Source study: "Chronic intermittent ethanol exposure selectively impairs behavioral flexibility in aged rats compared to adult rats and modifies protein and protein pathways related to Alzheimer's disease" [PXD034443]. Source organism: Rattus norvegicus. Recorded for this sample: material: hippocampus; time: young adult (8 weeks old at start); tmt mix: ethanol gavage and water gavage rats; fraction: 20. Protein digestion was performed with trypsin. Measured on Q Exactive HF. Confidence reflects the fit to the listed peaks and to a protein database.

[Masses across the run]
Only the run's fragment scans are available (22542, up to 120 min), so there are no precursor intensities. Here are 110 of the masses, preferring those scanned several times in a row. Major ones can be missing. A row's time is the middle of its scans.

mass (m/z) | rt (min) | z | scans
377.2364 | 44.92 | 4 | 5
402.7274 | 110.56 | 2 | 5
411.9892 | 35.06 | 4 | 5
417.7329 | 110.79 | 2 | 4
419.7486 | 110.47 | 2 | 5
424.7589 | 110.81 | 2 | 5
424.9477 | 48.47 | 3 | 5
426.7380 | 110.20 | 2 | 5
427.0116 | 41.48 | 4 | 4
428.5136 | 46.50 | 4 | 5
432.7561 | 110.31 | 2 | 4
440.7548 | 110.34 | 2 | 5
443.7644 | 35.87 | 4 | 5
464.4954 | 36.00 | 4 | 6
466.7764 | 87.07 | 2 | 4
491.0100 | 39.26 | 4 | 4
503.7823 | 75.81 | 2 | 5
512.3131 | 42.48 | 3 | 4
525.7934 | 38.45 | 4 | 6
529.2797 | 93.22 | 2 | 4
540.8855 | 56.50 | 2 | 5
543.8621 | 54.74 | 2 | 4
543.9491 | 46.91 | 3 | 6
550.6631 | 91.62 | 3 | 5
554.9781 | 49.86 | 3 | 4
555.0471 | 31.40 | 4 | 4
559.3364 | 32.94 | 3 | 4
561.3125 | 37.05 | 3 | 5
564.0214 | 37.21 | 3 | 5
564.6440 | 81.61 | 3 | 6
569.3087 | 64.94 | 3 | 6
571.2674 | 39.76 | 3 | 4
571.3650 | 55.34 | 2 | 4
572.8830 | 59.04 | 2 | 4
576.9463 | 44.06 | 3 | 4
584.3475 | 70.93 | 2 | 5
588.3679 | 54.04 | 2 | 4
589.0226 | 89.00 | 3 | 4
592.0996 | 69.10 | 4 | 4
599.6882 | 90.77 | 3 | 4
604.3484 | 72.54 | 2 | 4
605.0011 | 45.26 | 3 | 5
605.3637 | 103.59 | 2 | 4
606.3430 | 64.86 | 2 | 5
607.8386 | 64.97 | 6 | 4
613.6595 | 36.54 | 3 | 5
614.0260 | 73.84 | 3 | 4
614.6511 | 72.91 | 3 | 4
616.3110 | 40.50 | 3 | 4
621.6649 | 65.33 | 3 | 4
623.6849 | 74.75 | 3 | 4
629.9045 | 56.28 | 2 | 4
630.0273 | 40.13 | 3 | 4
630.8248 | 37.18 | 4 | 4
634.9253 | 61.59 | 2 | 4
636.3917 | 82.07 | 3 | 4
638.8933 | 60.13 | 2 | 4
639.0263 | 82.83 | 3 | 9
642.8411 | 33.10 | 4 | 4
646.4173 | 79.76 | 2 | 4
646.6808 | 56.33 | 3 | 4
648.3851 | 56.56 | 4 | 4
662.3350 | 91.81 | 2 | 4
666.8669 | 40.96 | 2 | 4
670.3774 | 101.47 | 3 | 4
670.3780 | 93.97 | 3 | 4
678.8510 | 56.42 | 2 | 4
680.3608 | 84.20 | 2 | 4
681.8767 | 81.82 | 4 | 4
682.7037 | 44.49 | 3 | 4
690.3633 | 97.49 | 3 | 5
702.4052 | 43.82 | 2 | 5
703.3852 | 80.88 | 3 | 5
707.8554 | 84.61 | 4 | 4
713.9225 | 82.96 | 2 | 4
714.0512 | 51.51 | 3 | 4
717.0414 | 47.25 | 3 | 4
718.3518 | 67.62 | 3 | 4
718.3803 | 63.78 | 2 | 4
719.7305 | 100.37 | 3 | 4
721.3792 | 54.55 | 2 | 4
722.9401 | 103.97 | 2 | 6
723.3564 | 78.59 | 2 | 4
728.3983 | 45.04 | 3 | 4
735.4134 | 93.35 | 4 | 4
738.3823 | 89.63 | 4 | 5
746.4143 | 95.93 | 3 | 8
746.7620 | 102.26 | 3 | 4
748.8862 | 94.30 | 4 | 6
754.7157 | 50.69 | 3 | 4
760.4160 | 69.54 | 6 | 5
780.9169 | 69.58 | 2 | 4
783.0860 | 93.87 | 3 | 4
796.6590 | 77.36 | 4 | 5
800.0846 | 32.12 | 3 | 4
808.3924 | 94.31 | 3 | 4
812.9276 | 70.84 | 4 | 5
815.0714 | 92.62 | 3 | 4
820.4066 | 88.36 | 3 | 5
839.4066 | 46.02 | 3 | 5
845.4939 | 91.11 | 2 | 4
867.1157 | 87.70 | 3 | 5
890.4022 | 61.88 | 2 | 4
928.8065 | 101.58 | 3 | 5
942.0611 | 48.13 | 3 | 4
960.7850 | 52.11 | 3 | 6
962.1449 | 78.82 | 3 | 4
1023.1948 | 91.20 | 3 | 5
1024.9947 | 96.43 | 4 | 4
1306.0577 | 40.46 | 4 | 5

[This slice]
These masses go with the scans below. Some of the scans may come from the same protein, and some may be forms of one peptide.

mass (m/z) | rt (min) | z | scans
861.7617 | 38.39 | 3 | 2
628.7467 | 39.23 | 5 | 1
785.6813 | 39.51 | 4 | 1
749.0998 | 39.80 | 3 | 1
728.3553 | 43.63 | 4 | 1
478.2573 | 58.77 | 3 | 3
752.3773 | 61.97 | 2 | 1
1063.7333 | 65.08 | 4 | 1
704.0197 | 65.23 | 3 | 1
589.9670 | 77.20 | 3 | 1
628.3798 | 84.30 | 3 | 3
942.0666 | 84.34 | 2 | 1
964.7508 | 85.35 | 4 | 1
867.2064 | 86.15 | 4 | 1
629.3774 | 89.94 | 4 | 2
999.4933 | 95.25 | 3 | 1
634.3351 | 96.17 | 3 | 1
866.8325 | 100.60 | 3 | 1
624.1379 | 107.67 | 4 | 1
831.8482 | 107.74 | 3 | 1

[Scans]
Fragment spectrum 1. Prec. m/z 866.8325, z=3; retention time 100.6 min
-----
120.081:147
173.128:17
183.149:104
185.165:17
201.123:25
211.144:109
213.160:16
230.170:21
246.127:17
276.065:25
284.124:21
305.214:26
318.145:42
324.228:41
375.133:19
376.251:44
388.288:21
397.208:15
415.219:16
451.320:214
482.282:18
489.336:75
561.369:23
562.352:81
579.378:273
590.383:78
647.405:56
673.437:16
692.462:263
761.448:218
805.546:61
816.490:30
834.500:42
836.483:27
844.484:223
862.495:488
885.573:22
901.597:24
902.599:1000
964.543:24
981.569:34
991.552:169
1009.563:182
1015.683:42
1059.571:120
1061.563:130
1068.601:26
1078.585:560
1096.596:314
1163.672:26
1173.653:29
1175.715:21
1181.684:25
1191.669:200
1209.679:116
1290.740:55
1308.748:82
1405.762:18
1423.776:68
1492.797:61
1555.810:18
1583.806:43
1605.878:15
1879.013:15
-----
Assignment: [TMTpro]-ALTGNTFSLVDC[Carbamidomethyl]IPLLQK[TMTpro]
Match probability: 99%
Other candidates: -
Fragment matches:
120.081 → F immonium
173.128 → int(SL-CO)
183.149 → int(IP-CO)
185.165 → int(LV-CO)
201.123 → int(SL)
211.144 → int(IP)
213.160 → int(LV)
276.065 → int(DC[Carbamidomethyl])
305.214 → tag ion
324.228 → int(IPL)
375.133 → int(VDC[Carbamidomethyl])
376.251 → b_1
415.219 → int(SLVD)
451.320 → y_1
489.336 → b_2
561.369 → y_2-H2O
562.352 → y_2-NH3
579.378 → y_2
590.383 → b_3
647.405 → b_4
692.462 → y_3
761.448 → b_5
805.546 → y_4
834.500 → a_6
844.484 → b_6-H2O
862.495 → b_6
885.573 → y_5-NH3
902.599 → y_5
981.569 → a_7
991.552 → b_7-H2O
1009.563 → b_7
1015.683 → y_6
1068.601 → a_8
1078.585 → b_8-H2O
1096.596 → b_8
1175.715 → y_7
1181.684 → a_9
1191.669 → b_9-H2O
1209.679 → b_9
1290.740 → y_8
1308.748 → b_10
1405.762 → b_11-H2O
1423.776 → b_11
1555.810 → a_12
1583.806 → b_12

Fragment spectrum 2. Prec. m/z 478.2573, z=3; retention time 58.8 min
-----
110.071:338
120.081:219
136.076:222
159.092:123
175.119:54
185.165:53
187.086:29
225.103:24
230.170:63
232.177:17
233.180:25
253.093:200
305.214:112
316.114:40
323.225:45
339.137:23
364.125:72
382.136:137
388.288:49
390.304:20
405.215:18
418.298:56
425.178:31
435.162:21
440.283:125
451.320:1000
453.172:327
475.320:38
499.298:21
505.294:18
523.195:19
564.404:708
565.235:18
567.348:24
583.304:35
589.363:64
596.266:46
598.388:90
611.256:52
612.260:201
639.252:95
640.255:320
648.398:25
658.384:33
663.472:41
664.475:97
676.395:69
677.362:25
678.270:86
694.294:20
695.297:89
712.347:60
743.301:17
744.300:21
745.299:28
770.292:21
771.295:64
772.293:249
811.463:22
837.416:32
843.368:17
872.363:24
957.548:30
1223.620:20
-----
Assignment: HDEAWMVLK[TMTpro]
Match probability: 99%
Other candidates: -
Fragment matches:
110.071 → H immonium
159.092 → W immonium
253.093 → b_2
305.214 → tag ion
316.114 → int(DEA)
364.125 → b_3-H2O
382.136 → b_3
425.178 → a_4
435.162 → b_4-H2O
451.320 → y_1
453.172 → b_4
564.404 → y_2
611.256 → a_5
639.252 → b_5
663.472 → y_3
770.292 → b_6

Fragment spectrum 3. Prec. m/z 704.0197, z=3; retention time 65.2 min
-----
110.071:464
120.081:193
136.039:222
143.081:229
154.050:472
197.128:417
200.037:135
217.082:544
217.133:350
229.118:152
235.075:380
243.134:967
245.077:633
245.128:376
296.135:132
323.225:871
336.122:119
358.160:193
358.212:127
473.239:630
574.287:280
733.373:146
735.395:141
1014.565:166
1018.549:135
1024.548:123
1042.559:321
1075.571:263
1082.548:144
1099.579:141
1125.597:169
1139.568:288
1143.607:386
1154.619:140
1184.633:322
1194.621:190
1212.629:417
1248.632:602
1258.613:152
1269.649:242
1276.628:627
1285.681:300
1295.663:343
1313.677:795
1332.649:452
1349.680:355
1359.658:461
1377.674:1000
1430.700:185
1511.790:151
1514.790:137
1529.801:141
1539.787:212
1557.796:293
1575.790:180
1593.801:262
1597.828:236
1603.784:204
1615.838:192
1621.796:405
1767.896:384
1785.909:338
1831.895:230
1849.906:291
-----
Assignment: [TMTpro]-SM[Oxidation]TASGNLGHTPFLDEL
Match probability: 90%
Other candidates: -
Fragment matches:
110.071 → H immonium
120.081 → F immonium
243.134 → y_2-H2O
296.135 → int(GHT)
358.160 → y_3-H2O
358.212 → int(PFL)
473.239 → int(PFLD)
733.373 → y_6
1018.549 → b_8-CH4SO
1075.571 → b_9-CH4SO
1082.548 → b_8
1139.568 → b_9
1212.629 → b_10-CH4SO
1248.632 → a_10
1258.613 → b_10-H2O
1276.628 → b_10
1313.677 → b_11-CH4SO
1349.680 → a_11
1359.658 → b_11-H2O
1377.674 → b_11
1557.796 → b_13-CH4SO
1593.801 → a_13
1603.784 → b_13-H2O
1621.796 → b_13
1785.909 → b_15-CH4SO
1831.895 → b_15-H2O
1849.906 → b_15

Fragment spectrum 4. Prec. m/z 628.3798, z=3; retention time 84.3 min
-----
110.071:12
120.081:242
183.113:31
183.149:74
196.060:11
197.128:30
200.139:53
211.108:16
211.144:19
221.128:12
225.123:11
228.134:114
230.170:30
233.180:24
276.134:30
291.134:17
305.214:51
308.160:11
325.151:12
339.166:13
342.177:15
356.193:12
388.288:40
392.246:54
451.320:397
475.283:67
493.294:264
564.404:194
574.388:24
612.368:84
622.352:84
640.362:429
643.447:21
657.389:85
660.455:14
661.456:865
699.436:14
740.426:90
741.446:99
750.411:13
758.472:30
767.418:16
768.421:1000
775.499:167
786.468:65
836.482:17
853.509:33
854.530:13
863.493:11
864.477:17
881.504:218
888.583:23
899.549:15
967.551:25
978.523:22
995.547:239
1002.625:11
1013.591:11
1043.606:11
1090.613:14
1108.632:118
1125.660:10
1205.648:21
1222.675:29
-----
Assignment: [TMTpro]-STFQINLNPLK[TMTpro]
Match probability: 99%
Other candidates: -
Fragment matches:
120.081 → F immonium
183.149 → int(PL-CO)
200.139 → int(IN-CO)
211.144 → int(PL)
228.134 → int(IN)
276.134 → int(FQ)
305.214 → tag ion
342.177 → int(NLN)
356.193 → int(QIN)
392.246 → b_1
451.320 → y_1
475.283 → b_2-H2O
493.294 → b_2
564.404 → y_2
612.368 → a_3
622.352 → b_3-H2O
640.362 → b_3
643.447 → y_3-H2O
661.456 → y_3
740.426 → a_4
750.411 → b_4-H2O
758.472 → y_4-NH3
768.421 → b_4
775.499 → y_4
853.509 → a_5
863.493 → b_5-H2O
864.477 → b_5-NH3
881.504 → b_5
888.583 → y_5
967.551 → a_6
978.523 → b_6-NH3
995.547 → b_6
1002.625 → y_6
1090.613 → b_7-H2O
1108.632 → b_7
1205.648 → b_8-NH3
1222.675 → b_8

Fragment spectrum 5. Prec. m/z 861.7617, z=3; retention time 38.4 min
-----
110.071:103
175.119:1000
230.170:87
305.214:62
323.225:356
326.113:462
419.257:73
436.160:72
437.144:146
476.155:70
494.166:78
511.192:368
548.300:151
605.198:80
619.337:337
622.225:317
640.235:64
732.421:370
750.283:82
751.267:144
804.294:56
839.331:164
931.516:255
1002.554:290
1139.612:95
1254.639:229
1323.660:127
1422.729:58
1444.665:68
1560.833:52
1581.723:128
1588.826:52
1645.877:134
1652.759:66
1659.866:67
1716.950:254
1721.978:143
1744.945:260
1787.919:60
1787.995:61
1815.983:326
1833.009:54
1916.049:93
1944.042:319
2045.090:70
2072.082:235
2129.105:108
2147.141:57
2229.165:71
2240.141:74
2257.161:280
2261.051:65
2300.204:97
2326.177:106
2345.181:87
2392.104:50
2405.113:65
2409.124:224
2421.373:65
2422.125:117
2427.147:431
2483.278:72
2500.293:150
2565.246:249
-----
Assignment: no confident match

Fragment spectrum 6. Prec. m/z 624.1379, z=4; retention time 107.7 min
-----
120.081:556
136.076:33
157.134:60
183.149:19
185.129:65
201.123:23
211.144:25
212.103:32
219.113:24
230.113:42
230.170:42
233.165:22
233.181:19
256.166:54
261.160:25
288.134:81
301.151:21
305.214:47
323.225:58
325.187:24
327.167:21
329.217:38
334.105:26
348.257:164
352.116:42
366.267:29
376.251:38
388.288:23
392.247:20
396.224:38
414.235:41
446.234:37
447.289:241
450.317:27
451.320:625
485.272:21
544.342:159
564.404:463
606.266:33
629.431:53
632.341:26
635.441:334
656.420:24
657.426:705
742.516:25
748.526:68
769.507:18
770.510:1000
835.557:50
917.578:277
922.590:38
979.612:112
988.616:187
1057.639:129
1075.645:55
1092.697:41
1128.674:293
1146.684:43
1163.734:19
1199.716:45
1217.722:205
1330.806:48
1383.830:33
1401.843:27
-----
Assignment: [TMTpro]-AAPILFASAALALGSSLALK[TMTpro]
Match probability: 99%
Other candidates: -
Fragment matches:
120.081 → F immonium
157.134 → int(AL-CO)
183.149 → int(PI-CO)
185.129 → int(AL)
201.123 → int(SL)
211.144 → int(PI)
212.103 → int(ASA-H2O)
219.113 → int(FA)
230.113 → int(ASA)
233.165 → int(LF-CO)
256.166 → int(AAL)
261.160 → int(LF)
301.151 → int(ASAA)
305.214 → tag ion
348.257 → a_1
376.251 → b_1
447.289 → b_2
451.320 → y_1
544.342 → b_3
564.404 → y_2
629.431 → a_4
635.441 → y_3
657.426 → b_4
742.516 → a_5
748.526 → y_4
770.510 → b_5
835.557 → y_5
917.578 → b_6
922.590 → y_6
979.612 → y_7
988.616 → b_7
1057.639 → b_8-H2O
1075.645 → b_8
1092.697 → y_8
1128.674 → b_9-H2O
1146.684 → b_9
1163.734 → y_9
1199.716 → b_10-H2O
1217.722 → b_10
1330.806 → b_11
1383.830 → b_12-H2O
1401.843 → b_12

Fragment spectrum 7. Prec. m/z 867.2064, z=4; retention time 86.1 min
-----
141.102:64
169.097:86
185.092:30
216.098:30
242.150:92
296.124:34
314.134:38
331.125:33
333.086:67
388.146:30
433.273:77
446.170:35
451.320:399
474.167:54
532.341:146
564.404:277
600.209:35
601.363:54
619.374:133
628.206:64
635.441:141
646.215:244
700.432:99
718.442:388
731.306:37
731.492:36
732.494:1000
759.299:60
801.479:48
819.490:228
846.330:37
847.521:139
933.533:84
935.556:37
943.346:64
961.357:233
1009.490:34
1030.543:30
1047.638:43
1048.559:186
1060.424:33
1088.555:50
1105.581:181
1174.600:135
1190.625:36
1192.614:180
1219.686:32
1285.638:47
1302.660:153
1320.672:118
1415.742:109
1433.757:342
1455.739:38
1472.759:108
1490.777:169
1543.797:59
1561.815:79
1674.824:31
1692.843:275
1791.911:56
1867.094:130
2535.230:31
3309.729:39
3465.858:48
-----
Assignment: [TMTpro]-QVSVTNDGSQLGALVPSEC[Carbamidomethyl]GDLSDPALK[TMTpro]
Match probability: 99%
Other candidates: -
Fragment matches:
141.102 → int(PA-CO)
169.097 → int(PA)
185.092 → int(PS)
216.098 → int(TN)
242.150 → int(QL)
296.124 → int(PSE-H2O)
314.134 → int(PSE)
331.125 → int(TND)
333.086 → int(C[Carbamidomethyl]GD)
388.146 → int(TNDG)
433.273 → b_1
446.170 → int(C[Carbamidomethyl]GDL)
451.320 → y_1
474.167 → int(PSEC[Carbamidomethyl])
532.341 → b_2
564.404 → y_2
601.363 → b_3-H2O
619.374 → b_3
635.441 → y_3
646.215 → int(PSEC[Carbamidomethyl]GD)
700.432 → b_4-H2O
718.442 → b_4
732.494 → y_4
801.479 → b_5-H2O
819.490 → b_5
847.521 → y_5
933.533 → b_6
1030.543 → b_7-H2O
1047.638 → y_7
1048.559 → b_7
1088.555 → b_8-NH3
1105.581 → b_8
1174.600 → b_9-H2O
1192.614 → b_9
1219.686 → y_9
1302.660 → b_10-H2O
1320.672 → b_10
1415.742 → b_11-H2O
1433.757 → b_11
1472.759 → b_12-H2O
1490.777 → b_12
1543.797 → b_13-H2O
1561.815 → b_13
1674.824 → y_13-H2O
1692.843 → y_13
1791.911 → y_14

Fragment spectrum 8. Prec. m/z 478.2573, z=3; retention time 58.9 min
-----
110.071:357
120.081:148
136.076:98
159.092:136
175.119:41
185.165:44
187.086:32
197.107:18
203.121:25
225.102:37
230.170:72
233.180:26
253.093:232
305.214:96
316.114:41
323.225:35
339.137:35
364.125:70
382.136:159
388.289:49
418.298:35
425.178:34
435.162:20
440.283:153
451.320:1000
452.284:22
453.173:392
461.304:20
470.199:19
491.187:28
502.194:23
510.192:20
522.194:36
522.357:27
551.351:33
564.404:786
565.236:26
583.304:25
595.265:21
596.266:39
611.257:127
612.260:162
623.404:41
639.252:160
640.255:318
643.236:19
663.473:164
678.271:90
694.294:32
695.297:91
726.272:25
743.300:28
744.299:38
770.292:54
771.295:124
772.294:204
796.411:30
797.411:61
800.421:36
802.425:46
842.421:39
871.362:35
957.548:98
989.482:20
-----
Same precursor as scan 2 and at about the same time. Shared peaks include scan 2's b_2, b_3, b_4, b_5, b_6, y_1, y_2 and y_3.
Assignment: HDEAWMVLK[TMTpro]
Match probability: 99%
Other candidates: -
Fragment matches:
110.071 → H immonium
159.092 → W immonium
253.093 → b_2
305.214 → tag ion
316.114 → int(DEA)
364.125 → b_3-H2O
382.136 → b_3
425.178 → a_4
435.162 → b_4-H2O
451.320 → y_1
453.173 → b_4
502.194 → int(DEAW)
564.404 → y_2
611.257 → a_5
639.252 → b_5
663.473 → y_3
770.292 → b_6

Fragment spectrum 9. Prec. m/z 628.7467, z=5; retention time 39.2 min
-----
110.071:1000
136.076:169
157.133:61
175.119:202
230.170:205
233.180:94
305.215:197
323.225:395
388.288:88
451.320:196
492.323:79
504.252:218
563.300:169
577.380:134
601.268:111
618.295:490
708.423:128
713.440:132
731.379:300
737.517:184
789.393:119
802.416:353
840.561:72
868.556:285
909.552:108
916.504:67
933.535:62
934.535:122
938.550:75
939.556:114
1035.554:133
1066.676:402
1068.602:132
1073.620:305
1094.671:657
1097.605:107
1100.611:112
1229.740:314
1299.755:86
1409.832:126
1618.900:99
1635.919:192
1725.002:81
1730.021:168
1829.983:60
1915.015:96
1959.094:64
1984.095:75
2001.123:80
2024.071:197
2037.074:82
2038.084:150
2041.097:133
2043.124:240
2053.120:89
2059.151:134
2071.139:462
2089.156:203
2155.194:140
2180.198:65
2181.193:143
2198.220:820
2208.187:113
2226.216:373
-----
Assignment: [TMTpro]-EEPELRPRPPRPLESHLAINGSANR
Match probability: 90%
Other candidates: -
Fragment matches:
110.071 → H immonium
175.119 → y_1
305.215 → tag ion
504.252 → y_5
563.300 → b_2
601.268 → y_6-NH3
618.295 → y_6
731.379 → y_7
789.393 → b_4
802.416 → y_8
1984.095 → b_14-NH3
2001.123 → b_14
2071.139 → b_15-NH3
2208.187 → b_16-NH3

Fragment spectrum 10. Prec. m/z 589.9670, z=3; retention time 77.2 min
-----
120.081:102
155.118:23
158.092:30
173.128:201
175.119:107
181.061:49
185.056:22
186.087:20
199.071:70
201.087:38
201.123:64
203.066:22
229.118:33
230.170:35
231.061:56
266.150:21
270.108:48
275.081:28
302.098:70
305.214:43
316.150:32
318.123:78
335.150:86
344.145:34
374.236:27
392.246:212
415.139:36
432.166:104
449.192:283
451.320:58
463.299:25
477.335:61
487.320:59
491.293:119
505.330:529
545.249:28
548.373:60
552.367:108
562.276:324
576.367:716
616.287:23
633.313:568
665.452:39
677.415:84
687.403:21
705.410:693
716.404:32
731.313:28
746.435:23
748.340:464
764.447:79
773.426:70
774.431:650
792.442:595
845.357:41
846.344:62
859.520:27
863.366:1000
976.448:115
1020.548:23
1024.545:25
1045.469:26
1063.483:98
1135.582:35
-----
Assignment: [TMTpro]-SLAESIDDALNC[Carbamidomethyl]R
Match probability: 99%
Other candidates: -
Fragment matches:
158.092 → y_1-NH3
173.128 → int(SI-CO)
175.119 → y_1
201.087 → int(AE)
201.123 → int(SI)
203.066 → int(DD-CO)
229.118 → int(ID)
231.061 → int(DD)
275.081 → int(NC[Carbamidomethyl])
302.098 → int(DDA)
305.214 → tag ion
316.150 → int(SID)
318.123 → y_2-NH3
335.150 → y_2
344.145 → int(IDD)
392.246 → b_1
432.166 → y_3-NH3
449.192 → y_3
477.335 → a_2
487.320 → b_2-H2O
505.330 → b_2
545.249 → y_4-NH3
548.373 → a_3
562.276 → y_4
576.367 → b_3
616.287 → y_5-NH3
633.313 → y_5
677.415 → a_4
687.403 → b_4-H2O
705.410 → b_4
731.313 → y_6-NH3
748.340 → y_6
764.447 → a_5
774.431 → b_5-H2O
792.442 → b_5
845.357 → y_7-H2O
846.344 → y_7-NH3
863.366 → y_7
976.448 → y_8
1020.548 → b_7
1045.469 → y_9-H2O
1063.483 → y_9
1135.582 → b_8

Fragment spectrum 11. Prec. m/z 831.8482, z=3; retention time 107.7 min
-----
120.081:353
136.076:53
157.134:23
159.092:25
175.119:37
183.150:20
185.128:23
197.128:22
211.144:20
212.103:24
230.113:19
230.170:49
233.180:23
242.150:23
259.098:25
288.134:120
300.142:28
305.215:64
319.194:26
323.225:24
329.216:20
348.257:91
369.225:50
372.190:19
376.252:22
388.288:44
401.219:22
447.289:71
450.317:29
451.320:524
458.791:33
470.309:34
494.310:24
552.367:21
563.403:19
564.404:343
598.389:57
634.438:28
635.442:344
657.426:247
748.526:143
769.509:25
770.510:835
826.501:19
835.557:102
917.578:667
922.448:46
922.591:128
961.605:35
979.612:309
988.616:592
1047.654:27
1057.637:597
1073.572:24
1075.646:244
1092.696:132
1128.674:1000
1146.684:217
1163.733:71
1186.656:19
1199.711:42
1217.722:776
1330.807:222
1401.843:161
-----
Same neutral mass as scan 6, in a different charge state and at about the same time. Recurring here: scan 6's y_2, y_3, y_4, y_5, y_6, y_7, y_8 and y_9.
Assignment: [TMTpro]-AAPILFASAALALGSSLALK[TMTpro]
Match probability: 99%
Other candidates: -
Fragment matches:
120.081 → F immonium
157.134 → int(AL-CO)
183.150 → int(PI-CO)
185.128 → int(AL)
211.144 → int(PI)
212.103 → int(ASA-H2O)
230.113 → int(ASA)
242.150 → int(ALG)
305.215 → tag ion
348.257 → a_1
376.252 → b_1
447.289 → b_2
451.320 → y_1
564.404 → y_2
635.442 → y_3
657.426 → b_4
748.526 → y_4
770.510 → b_5
835.557 → y_5
917.578 → b_6
922.591 → y_6
961.605 → y_7-H2O
979.612 → y_7
988.616 → b_7
1047.654 → a_8
1057.637 → b_8-H2O
1075.646 → b_8
1092.696 → y_8
1128.674 → b_9-H2O
1146.684 → b_9
1163.733 → y_9
1199.711 → b_10-H2O
1217.722 → b_10
1330.807 → b_11
1401.843 → b_12

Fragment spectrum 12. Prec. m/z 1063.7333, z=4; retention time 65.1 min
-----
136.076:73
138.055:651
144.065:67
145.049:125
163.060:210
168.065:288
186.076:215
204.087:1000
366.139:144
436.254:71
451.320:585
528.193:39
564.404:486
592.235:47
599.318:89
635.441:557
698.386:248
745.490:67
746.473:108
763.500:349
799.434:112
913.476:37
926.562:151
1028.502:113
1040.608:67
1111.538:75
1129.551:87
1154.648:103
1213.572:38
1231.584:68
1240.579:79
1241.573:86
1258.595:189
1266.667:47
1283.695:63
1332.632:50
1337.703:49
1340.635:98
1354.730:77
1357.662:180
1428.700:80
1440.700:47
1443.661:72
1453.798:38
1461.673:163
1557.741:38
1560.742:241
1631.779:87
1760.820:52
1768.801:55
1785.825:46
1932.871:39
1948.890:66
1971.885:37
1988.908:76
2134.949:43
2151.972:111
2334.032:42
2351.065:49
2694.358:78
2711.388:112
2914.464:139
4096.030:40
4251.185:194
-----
Assignment: [TMTpro]-MYVTN[Glycan:HexNAc2Hex7]DTEVAENNYQALK[TMTpro]
Match probability: 90%
Other candidates: -
Fragment matches:
136.076 → Y immonium
138.055 → ox HexNAc fragment
144.065 → ox HexNAc fragment
168.065 → ox HexNAc-2H2O
186.076 → ox HexNAc-H2O
204.087 → ox HexNAc
366.139 → ox HexHexNAc
436.254 → b_1
451.320 → y_1
528.193 → ox Hex2HexNAc
564.404 → y_2
599.318 → b_2
635.441 → y_3
698.386 → b_3
745.490 → y_4-H2O
746.473 → y_4-NH3
763.500 → y_4
799.434 → b_4
913.476 → b_5
926.562 → y_5
1028.502 → b_6
1040.608 → y_6
1111.538 → b_7-H2O
1129.551 → b_7
1154.648 → y_7
1240.579 → b_8-H2O
1241.573 → b_8-NH3
1258.595 → b_8
1266.667 → y_8-NH3
1283.695 → y_8
1337.703 → y_9-NH3
1340.635 → b_9-NH3
1354.730 → y_9
1357.662 → b_9
1428.700 → b_10
1453.798 → y_10
1557.741 → b_11
1768.801 → b_13-NH3
1785.825 → b_13
1948.890 → b_14
2711.388 → Y0
2914.464 → Y1

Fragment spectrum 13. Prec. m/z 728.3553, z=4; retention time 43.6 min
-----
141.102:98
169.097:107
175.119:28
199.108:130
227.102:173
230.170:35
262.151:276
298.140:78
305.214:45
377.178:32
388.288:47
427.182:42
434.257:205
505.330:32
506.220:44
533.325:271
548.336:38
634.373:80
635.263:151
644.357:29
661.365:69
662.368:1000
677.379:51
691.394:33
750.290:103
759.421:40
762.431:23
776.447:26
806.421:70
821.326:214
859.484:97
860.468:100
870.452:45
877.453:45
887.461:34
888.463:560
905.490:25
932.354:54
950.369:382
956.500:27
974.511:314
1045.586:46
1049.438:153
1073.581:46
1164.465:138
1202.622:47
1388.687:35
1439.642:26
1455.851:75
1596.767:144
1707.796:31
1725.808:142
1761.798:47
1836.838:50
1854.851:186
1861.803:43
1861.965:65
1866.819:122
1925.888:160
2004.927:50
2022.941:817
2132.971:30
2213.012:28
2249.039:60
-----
Assignment: [TMTpro]-EVEPEPAEEK[TMTpro]DVEADEEDSR
Match probability: 99%
Other candidates: -
Fragment matches:
141.102 → int(PA-CO)
169.097 → int(PA)
175.119 → y_1
199.108 → int(EP-CO)
227.102 → int(EP)
262.151 → y_2
298.140 → int(EPA)
305.214 → tag ion
377.178 → y_3
427.182 → int(EPAE)
434.257 → b_1
505.330 → a_2
506.220 → y_4
533.325 → b_2
548.336 → int(K[TMTpro]D)
634.373 → a_3
635.263 → y_5
644.357 → b_3-H2O
662.368 → b_3
677.379 → int(EK[TMTpro]D)
691.394 → int(EEK[TMTpro])
750.290 → y_6
759.421 → b_4
762.431 → int(AEEK[TMTpro])
776.447 → int(EK[TMTpro]DV)
806.421 → int(EEK[TMTpro]D)
821.326 → y_7
859.484 → int(PAEEK[TMTpro])
860.468 → a_5
870.452 → b_5-H2O
888.463 → b_5
932.354 → y_8-H2O
950.369 → y_8
974.511 → int(PAEEK[TMTpro]D)
1049.438 → y_9
1164.465 → y_10
1596.767 → y_11
1707.796 → y_12-H2O
1725.808 → y_12
1836.838 → y_13-H2O
1854.851 → y_13
1861.965 → b_11
1925.888 → y_14
2004.927 → y_15-H2O
2022.941 → y_15
2249.039 → y_17

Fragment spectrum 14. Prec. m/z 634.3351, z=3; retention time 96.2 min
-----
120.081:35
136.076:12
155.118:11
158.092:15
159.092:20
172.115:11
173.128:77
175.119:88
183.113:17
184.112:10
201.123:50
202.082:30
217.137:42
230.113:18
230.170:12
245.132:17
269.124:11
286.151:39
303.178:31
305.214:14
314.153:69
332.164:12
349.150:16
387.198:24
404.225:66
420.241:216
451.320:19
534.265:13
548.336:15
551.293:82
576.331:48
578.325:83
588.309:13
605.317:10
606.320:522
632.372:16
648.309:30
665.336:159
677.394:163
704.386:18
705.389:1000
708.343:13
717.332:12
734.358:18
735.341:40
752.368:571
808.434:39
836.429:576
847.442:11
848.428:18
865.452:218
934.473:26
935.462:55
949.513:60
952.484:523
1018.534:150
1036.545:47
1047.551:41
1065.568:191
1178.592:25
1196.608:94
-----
Assignment: [TMTpro]-DWVMLSLSNFTQR
Match probability: 99%
Other candidates: -
Fragment matches:
120.081 → F immonium
158.092 → y_1-NH3
159.092 → W immonium
173.128 → int(LS-CO)
175.119 → y_1
183.113 → int(LS-H2O)
201.123 → int(LS)
202.082 → int(SN)
217.137 → int(ML-CO)
230.113 → int(TQ)
245.132 → int(ML)
286.151 → y_2-NH3
303.178 → y_2
305.214 → tag ion
314.153 → int(MLS-H2O)
332.164 → int(MLS)
349.150 → int(SNF)
387.198 → y_3-NH3
404.225 → y_3
420.241 → b_1
534.265 → y_4-NH3
551.293 → y_4
578.325 → a_2
588.309 → b_2-H2O
606.320 → b_2
648.309 → y_5-NH3
665.336 → y_5
677.394 → a_3
705.389 → b_3
734.358 → y_6-H2O
735.341 → y_6-NH3
752.368 → y_6
808.434 → a_4
836.429 → b_4
847.442 → y_7-H2O
848.428 → y_7-NH3
865.452 → y_7
934.473 → y_8-H2O
935.462 → y_8-NH3
949.513 → b_5
952.484 → y_8
1018.534 → b_6-H2O
1036.545 → b_6
1047.551 → y_9-H2O
1065.568 → y_9
1178.592 → y_10-H2O
1196.608 → y_10

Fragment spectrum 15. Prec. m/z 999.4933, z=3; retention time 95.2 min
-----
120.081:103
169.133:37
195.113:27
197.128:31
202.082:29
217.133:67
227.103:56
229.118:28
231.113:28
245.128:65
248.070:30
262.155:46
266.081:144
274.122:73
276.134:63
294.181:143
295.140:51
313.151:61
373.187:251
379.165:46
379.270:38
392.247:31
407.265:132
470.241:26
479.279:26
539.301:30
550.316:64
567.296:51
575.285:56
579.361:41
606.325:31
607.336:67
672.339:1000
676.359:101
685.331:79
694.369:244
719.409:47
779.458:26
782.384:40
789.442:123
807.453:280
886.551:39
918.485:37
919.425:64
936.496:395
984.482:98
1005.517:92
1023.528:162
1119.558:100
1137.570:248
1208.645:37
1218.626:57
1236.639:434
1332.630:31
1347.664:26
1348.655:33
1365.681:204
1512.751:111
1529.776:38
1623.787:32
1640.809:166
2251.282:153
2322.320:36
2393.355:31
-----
Assignment: [TMTpro]-SSAGSLESNVEFQPFQPSQPPVLC[Carbamidomethyl]S
Match probability: 99%
Other candidates: -
Fragment matches:
120.081 → F immonium
169.133 → int(PV-CO)
195.113 → int(PP)
197.128 → int(PV)
202.082 → int(SN)
217.133 → int(PF-CO)
229.118 → int(VE)
245.128 → int(PF)
248.070 → y_2-H2O
266.081 → y_2
274.122 → int(LC[Carbamidomethyl])
276.134 → int(FQ)
294.181 → int(PPV)
295.140 → int(QPS-H2O)
313.151 → int(QPS)
373.187 → int(FQP)
379.165 → y_3
392.247 → b_1
407.265 → int(PPVL)
470.241 → int(PFQP)
479.279 → b_2
550.316 → b_3
567.296 → int(PPVLC[Carbamidomethyl])
575.285 → y_5
606.325 → int(PSQPPV)
607.336 → b_4
672.339 → y_6
676.359 → b_5-H2O
685.331 → int(PFQPSQ)
694.369 → b_5
779.458 → a_6
782.384 → y_7-H2O
789.442 → b_6-H2O
807.453 → b_6
918.485 → b_7-H2O
936.496 → b_7
984.482 → y_9
1005.517 → b_8-H2O
1023.528 → b_8
1119.558 → b_9-H2O
1137.570 → b_9
1208.645 → a_10
1218.626 → b_10-H2O
1236.639 → b_10
1347.664 → b_11-H2O
1348.655 → b_11-NH3
1365.681 → b_11
1512.751 → b_12
1623.787 → b_13-NH3
1640.809 → b_13

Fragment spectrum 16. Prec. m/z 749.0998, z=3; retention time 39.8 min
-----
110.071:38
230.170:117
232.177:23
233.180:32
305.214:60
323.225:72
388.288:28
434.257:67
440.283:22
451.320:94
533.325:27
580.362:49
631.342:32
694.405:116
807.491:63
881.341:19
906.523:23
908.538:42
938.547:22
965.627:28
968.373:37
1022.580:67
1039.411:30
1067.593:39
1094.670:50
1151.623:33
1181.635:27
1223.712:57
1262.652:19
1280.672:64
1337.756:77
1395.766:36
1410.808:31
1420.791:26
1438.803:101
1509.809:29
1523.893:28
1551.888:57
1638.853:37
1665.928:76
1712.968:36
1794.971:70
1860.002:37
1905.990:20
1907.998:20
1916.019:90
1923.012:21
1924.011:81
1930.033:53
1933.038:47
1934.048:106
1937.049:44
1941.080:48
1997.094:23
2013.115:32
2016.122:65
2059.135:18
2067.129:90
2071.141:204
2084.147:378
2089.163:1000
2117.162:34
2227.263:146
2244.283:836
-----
Assignment: [TMTpro]-EVK[TMTpro]EENTLNEK[TMTpro]
Match probability: 99%
Other candidates: -
Fragment matches:
305.214 → tag ion
434.257 → b_1
451.320 → y_1
533.325 → b_2
580.362 → y_2
694.405 → y_3
807.491 → y_4
906.523 → y_10++
908.538 → y_5
965.627 → b_3
1022.580 → y_6
1094.670 → b_4
1151.623 → y_7
1223.712 → b_5
1262.652 → y_8-H2O
1280.672 → y_8
1337.756 → b_6
1410.808 → a_7
1420.791 → b_7-H2O
1438.803 → b_7
1523.893 → a_8
1551.888 → b_8
1665.928 → b_9
1712.968 → y_9
1794.971 → b_10

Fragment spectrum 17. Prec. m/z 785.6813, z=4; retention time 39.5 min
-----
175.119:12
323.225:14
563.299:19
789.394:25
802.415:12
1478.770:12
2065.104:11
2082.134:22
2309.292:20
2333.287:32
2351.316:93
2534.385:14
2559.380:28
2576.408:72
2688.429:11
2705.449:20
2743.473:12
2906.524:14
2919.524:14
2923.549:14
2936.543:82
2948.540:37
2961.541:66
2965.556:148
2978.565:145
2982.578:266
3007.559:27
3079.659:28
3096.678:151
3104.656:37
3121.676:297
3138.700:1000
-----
The same neutral mass as scan 9, in a different charge state and at about the same time. Recurring here: that scan's b_2, b_4, y_1 and y_8.
Assignment: [TMTpro]-EEPELRPRPPRPLESHLAINGSANR
Match probability: 90%
Other candidates: -
Fragment matches:
175.119 → y_1
563.299 → b_2
789.394 → b_4
802.415 → y_8
1478.770 → y_14
2065.104 → y_19-NH3
2082.134 → y_19
2333.287 → y_21-H2O
2351.316 → y_21
2559.380 → y_23-H2O
2688.429 → y_24-H2O
2948.540 → b_24-NH3

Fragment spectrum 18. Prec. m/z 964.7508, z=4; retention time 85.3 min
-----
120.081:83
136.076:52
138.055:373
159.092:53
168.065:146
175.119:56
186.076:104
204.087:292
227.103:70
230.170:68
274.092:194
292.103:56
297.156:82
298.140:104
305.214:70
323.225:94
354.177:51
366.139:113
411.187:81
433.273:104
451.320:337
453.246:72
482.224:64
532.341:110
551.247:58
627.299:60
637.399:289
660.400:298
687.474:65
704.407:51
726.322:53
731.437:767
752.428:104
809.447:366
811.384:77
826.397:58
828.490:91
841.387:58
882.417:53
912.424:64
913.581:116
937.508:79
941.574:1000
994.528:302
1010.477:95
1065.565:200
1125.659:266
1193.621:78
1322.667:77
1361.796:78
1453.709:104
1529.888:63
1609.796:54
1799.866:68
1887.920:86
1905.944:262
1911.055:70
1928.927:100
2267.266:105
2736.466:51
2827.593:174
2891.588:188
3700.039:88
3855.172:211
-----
Assignment: [TMTpro]-QVQAPLPSPEASLEAQPAQGVMEQAGQGDWK[TMTpro]
Match probability: 99%
Other candidates: -
Fragment matches:
159.092 → W immonium
227.103 → int(PE)
297.156 → int(QAP)
298.140 → int(PEA)
305.214 → tag ion
354.177 → int(PAQG)
411.187 → int(PSPE)
433.273 → b_1
451.320 → y_1
453.246 → int(PAQGV)
482.224 → int(PSPEA)
532.341 → b_2
627.299 → int(PEASLE)
637.399 → y_2
660.400 → b_3
731.437 → b_4
752.428 → y_3
809.447 → y_4
828.490 → b_5
913.581 → a_6
937.508 → y_5
941.574 → b_6
994.528 → y_6
1065.565 → y_7
1125.659 → b_8
1193.621 → y_8
1322.667 → y_9
1453.709 → y_10
1609.796 → y_12
1887.920 → y_15-H2O
1905.944 → y_15

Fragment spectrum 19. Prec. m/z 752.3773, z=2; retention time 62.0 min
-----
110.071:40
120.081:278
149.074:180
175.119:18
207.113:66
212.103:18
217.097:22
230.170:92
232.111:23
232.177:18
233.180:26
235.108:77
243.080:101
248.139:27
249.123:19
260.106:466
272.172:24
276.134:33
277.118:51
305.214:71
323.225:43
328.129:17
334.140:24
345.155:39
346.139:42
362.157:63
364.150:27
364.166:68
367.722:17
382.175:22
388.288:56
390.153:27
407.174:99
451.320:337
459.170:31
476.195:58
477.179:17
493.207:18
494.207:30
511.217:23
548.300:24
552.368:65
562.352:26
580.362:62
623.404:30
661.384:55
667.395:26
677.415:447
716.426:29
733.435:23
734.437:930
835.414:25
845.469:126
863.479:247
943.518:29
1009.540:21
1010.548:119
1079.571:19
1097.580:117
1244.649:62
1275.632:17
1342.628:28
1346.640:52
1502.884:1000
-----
Assignment: MQFSFEGPEK[TMTpro]
Match probability: 99%
Other candidates: -
Fragment matches:
120.081 → F immonium
207.113 → int(FS-CO)
217.097 → int(FS-H2O)
232.111 → a_2
235.108 → int(FS)
243.080 → b_2-NH3
248.139 → int(QF-CO)
249.123 → int(FE-CO)
260.106 → b_2
276.134 → int(QF)
277.118 → int(FE)
305.214 → tag ion
334.140 → int(FEG)
346.139 → int(SFE-H2O)
364.150 → int(SFE)
364.166 → int(FSF-H2O)
382.175 → int(FSF)
407.174 → b_3
451.320 → y_1
476.195 → b_4-H2O
477.179 → b_4-NH3
494.207 → b_4
511.217 → int(FSFE)
562.352 → y_2-H2O
580.362 → y_2
677.415 → y_3
716.426 → y_4-H2O
734.437 → y_4
845.469 → y_5-H2O
863.479 → y_5
1010.548 → y_6
1079.571 → y_7-H2O
1097.580 → y_7
1244.649 → y_8

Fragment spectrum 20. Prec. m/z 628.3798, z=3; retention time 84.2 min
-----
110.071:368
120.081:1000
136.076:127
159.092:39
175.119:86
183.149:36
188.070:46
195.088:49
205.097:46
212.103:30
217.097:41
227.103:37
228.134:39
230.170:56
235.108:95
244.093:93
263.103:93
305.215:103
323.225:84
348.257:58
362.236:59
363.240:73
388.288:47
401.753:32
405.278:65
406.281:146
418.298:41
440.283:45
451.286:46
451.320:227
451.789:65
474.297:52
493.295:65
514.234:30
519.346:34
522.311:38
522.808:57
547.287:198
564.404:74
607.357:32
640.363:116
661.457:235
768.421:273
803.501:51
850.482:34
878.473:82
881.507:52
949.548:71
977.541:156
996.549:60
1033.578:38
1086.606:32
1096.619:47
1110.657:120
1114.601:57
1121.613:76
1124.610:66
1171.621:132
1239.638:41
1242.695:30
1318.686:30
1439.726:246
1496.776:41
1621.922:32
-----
The same precursor as scan 4 and at about the same time. The peaks in common include that scan's b_2, b_3, b_4, b_5, y_1, y_2 and y_3.
Assignment: [TMTpro]-STFQINLNPLK[TMTpro]
Match probability: 99%
Other candidates: -
Fragment matches:
120.081 → F immonium
305.215 → tag ion
451.320 → y_1
493.295 → b_2
564.404 → y_2
640.363 → b_3
661.457 → y_3
768.421 → b_4
881.507 → b_5
977.541 → b_6-H2O

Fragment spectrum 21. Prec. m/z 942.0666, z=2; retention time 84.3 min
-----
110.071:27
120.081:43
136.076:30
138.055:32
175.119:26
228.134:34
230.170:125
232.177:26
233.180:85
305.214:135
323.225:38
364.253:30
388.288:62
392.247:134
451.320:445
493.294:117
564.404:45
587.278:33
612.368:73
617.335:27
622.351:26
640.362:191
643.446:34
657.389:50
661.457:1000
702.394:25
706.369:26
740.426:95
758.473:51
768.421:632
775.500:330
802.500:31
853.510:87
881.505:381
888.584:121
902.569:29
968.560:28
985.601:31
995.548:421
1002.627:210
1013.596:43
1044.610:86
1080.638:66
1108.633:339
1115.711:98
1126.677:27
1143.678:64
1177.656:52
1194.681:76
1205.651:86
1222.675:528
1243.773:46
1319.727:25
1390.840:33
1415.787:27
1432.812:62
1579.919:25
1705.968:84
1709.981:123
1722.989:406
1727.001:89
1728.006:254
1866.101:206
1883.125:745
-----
Same neutral mass as scan 4, at another charge and at about the same time. Recurring here: scan 4's b_7, b_8, y_1, y_2, y_3, y_4, y_5 and y_6.
Assignment: [TMTpro]-STFQINLNPLK[TMTpro]
Match probability: 99%
Other candidates: -
Fragment matches:
120.081 → F immonium
228.134 → int(IN)
305.214 → tag ion
364.253 → a_1
392.247 → b_1
451.320 → y_1
493.294 → b_2
564.404 → y_2
612.368 → a_3
622.351 → b_3-H2O
640.362 → b_3
643.446 → y_3-H2O
661.457 → y_3
740.426 → a_4
758.473 → y_4-NH3
768.421 → b_4
775.500 → y_4
853.510 → a_5
881.505 → b_5
888.584 → y_5
985.601 → y_6-NH3
995.548 → b_6
1002.627 → y_6
1080.638 → a_7
1108.633 → b_7
1115.711 → y_7
1194.681 → a_8
1205.651 → b_8-NH3
1222.675 → b_8
1243.773 → y_8
1319.727 → b_9
1390.840 → y_9
1415.787 → b_10-NH3
1432.812 → b_10
1883.125 → prec

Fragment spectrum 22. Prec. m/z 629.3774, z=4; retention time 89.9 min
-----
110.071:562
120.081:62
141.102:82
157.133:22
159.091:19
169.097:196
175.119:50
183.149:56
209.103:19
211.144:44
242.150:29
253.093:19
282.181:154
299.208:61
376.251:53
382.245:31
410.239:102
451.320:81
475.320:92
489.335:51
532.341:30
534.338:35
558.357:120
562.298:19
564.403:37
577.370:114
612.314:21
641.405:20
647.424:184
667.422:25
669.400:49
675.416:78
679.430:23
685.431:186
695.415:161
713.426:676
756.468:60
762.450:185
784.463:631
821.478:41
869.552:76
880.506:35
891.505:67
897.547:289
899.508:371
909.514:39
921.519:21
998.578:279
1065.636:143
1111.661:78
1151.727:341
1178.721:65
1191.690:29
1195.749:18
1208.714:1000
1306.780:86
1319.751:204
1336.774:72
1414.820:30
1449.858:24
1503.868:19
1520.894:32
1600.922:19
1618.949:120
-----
Assignment: [TMTpro]-AVTHAIPALQPIVHDLFVLR
Match probability: 99%
Other candidates: -
Fragment matches:
110.071 → H immonium
120.081 → F immonium
141.102 → int(PA-CO)
169.097 → int(PA)
175.119 → y_1
183.149 → int(IP-CO)
209.103 → int(HA)
211.144 → int(IP)
242.150 → int(LQ)
253.093 → int(HD)
282.181 → int(AIP)
376.251 → b_1
410.239 → int(PALQ)
475.320 → b_2
534.338 → y_4
558.357 → b_3-H2O
562.298 → int(PIVHD)
647.424 → y_5
685.431 → a_4
695.415 → b_4-H2O
713.426 → b_4
756.468 → a_5
762.450 → y_6
784.463 → b_5
869.552 → a_6
897.547 → b_6
899.508 → y_7
998.578 → y_8
1065.636 → b_8
1111.661 → y_9
1178.721 → b_9
1191.690 → y_10-NH3
1208.714 → y_10
1306.780 → b_10
1319.751 → y_11-NH3
1336.774 → y_11
1449.858 → y_12
1503.868 → y_13-NH3
1520.894 → y_13
1600.922 → y_14-NH3

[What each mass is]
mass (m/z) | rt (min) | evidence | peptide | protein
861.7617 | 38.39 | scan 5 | unassigned | -
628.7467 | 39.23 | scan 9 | [TMTpro]-EEPELRPRPPRPLESHLAINGSANR | Iqsec1
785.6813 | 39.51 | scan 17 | [TMTpro]-EEPELRPRPPRPLESHLAINGSANR | Iqsec1
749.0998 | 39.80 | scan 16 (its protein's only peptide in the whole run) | [TMTpro]-EVK[TMTpro]EENTLNEK[TMTpro] | Trpc1 (rests on one peptide)
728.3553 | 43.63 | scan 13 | [TMTpro]-EVEPEPAEEK[TMTpro]DVEADEEDSR | Eif2s2
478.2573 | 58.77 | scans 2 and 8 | HDEAWMVLK[TMTpro] | Sv2a
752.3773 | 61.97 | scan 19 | MQFSFEGPEK[TMTpro] | Iqsec1
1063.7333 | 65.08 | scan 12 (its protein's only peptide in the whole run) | [TMTpro]-MYVTN[Glycan:HexNAc2Hex7]DTEVAENNYQALK[TMTpro] | Ctsa (rests on one peptide)
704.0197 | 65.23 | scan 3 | [TMTpro]-SM[Oxidation]TASGNLGHTPFLDEL | Uqcrc2
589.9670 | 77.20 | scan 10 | [TMTpro]-SLAESIDDALNC[Carbamidomethyl]R | Iqsec1
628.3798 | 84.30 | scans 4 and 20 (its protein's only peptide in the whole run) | [TMTpro]-STFQINLNPLK[TMTpro] | Sypl (rests on one peptide)
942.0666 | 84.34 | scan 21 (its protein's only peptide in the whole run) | [TMTpro]-STFQINLNPLK[TMTpro] | Sypl (rests on one peptide)
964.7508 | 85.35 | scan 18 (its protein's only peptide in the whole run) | [TMTpro]-QVQAPLPSPEASLEAQPAQGVMEQAGQGDWK[TMTpro] | Hlcs (rests on one peptide)
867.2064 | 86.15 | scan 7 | [TMTpro]-QVSVTNDGSQLGALVPSEC[Carbamidomethyl]GDLSDPALK[TMTpro] | Iqsec1
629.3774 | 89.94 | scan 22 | [TMTpro]-AVTHAIPALQPIVHDLFVLR | Htt
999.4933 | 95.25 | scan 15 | [TMTpro]-SSAGSLESNVEFQPFQPSQPPVLC[Carbamidomethyl]S | Iqsec1
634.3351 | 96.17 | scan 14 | [TMTpro]-DWVMLSLSNFTQR | Htt
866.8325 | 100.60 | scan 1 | [TMTpro]-ALTGNTFSLVDC[Carbamidomethyl]IPLLQK[TMTpro] | Htt
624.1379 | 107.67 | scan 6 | [TMTpro]-AAPILFASAALALGSSLALK[TMTpro] | Sv2a
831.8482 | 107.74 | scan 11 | [TMTpro]-AAPILFASAALALGSSLALK[TMTpro] | Sv2a

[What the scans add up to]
- Scans 1, 14 and 22: 3 peptides of Huntingtin (Htt, P51111). These scans cover residues 767-784, 1505-1524 and 3002-3014 of its 3110 residues.
- Scans 2, 6, 8 and 11: 2 peptides of Synaptic vesicle glycoprotein 2A (Sv2a, Q02563). These scans cover residues 367-375 and 713-732 of its 742 residues.
- Scans 7, 9, 10, 15, 17 and 19: 5 peptides of IQ motif and SEC7 domain-containing protein 1 (Iqsec1, A0A0G2JUG7). These scans cover residues 177-186, 196-223, 248-260, 432-456 and 938-962 of its 962 residues.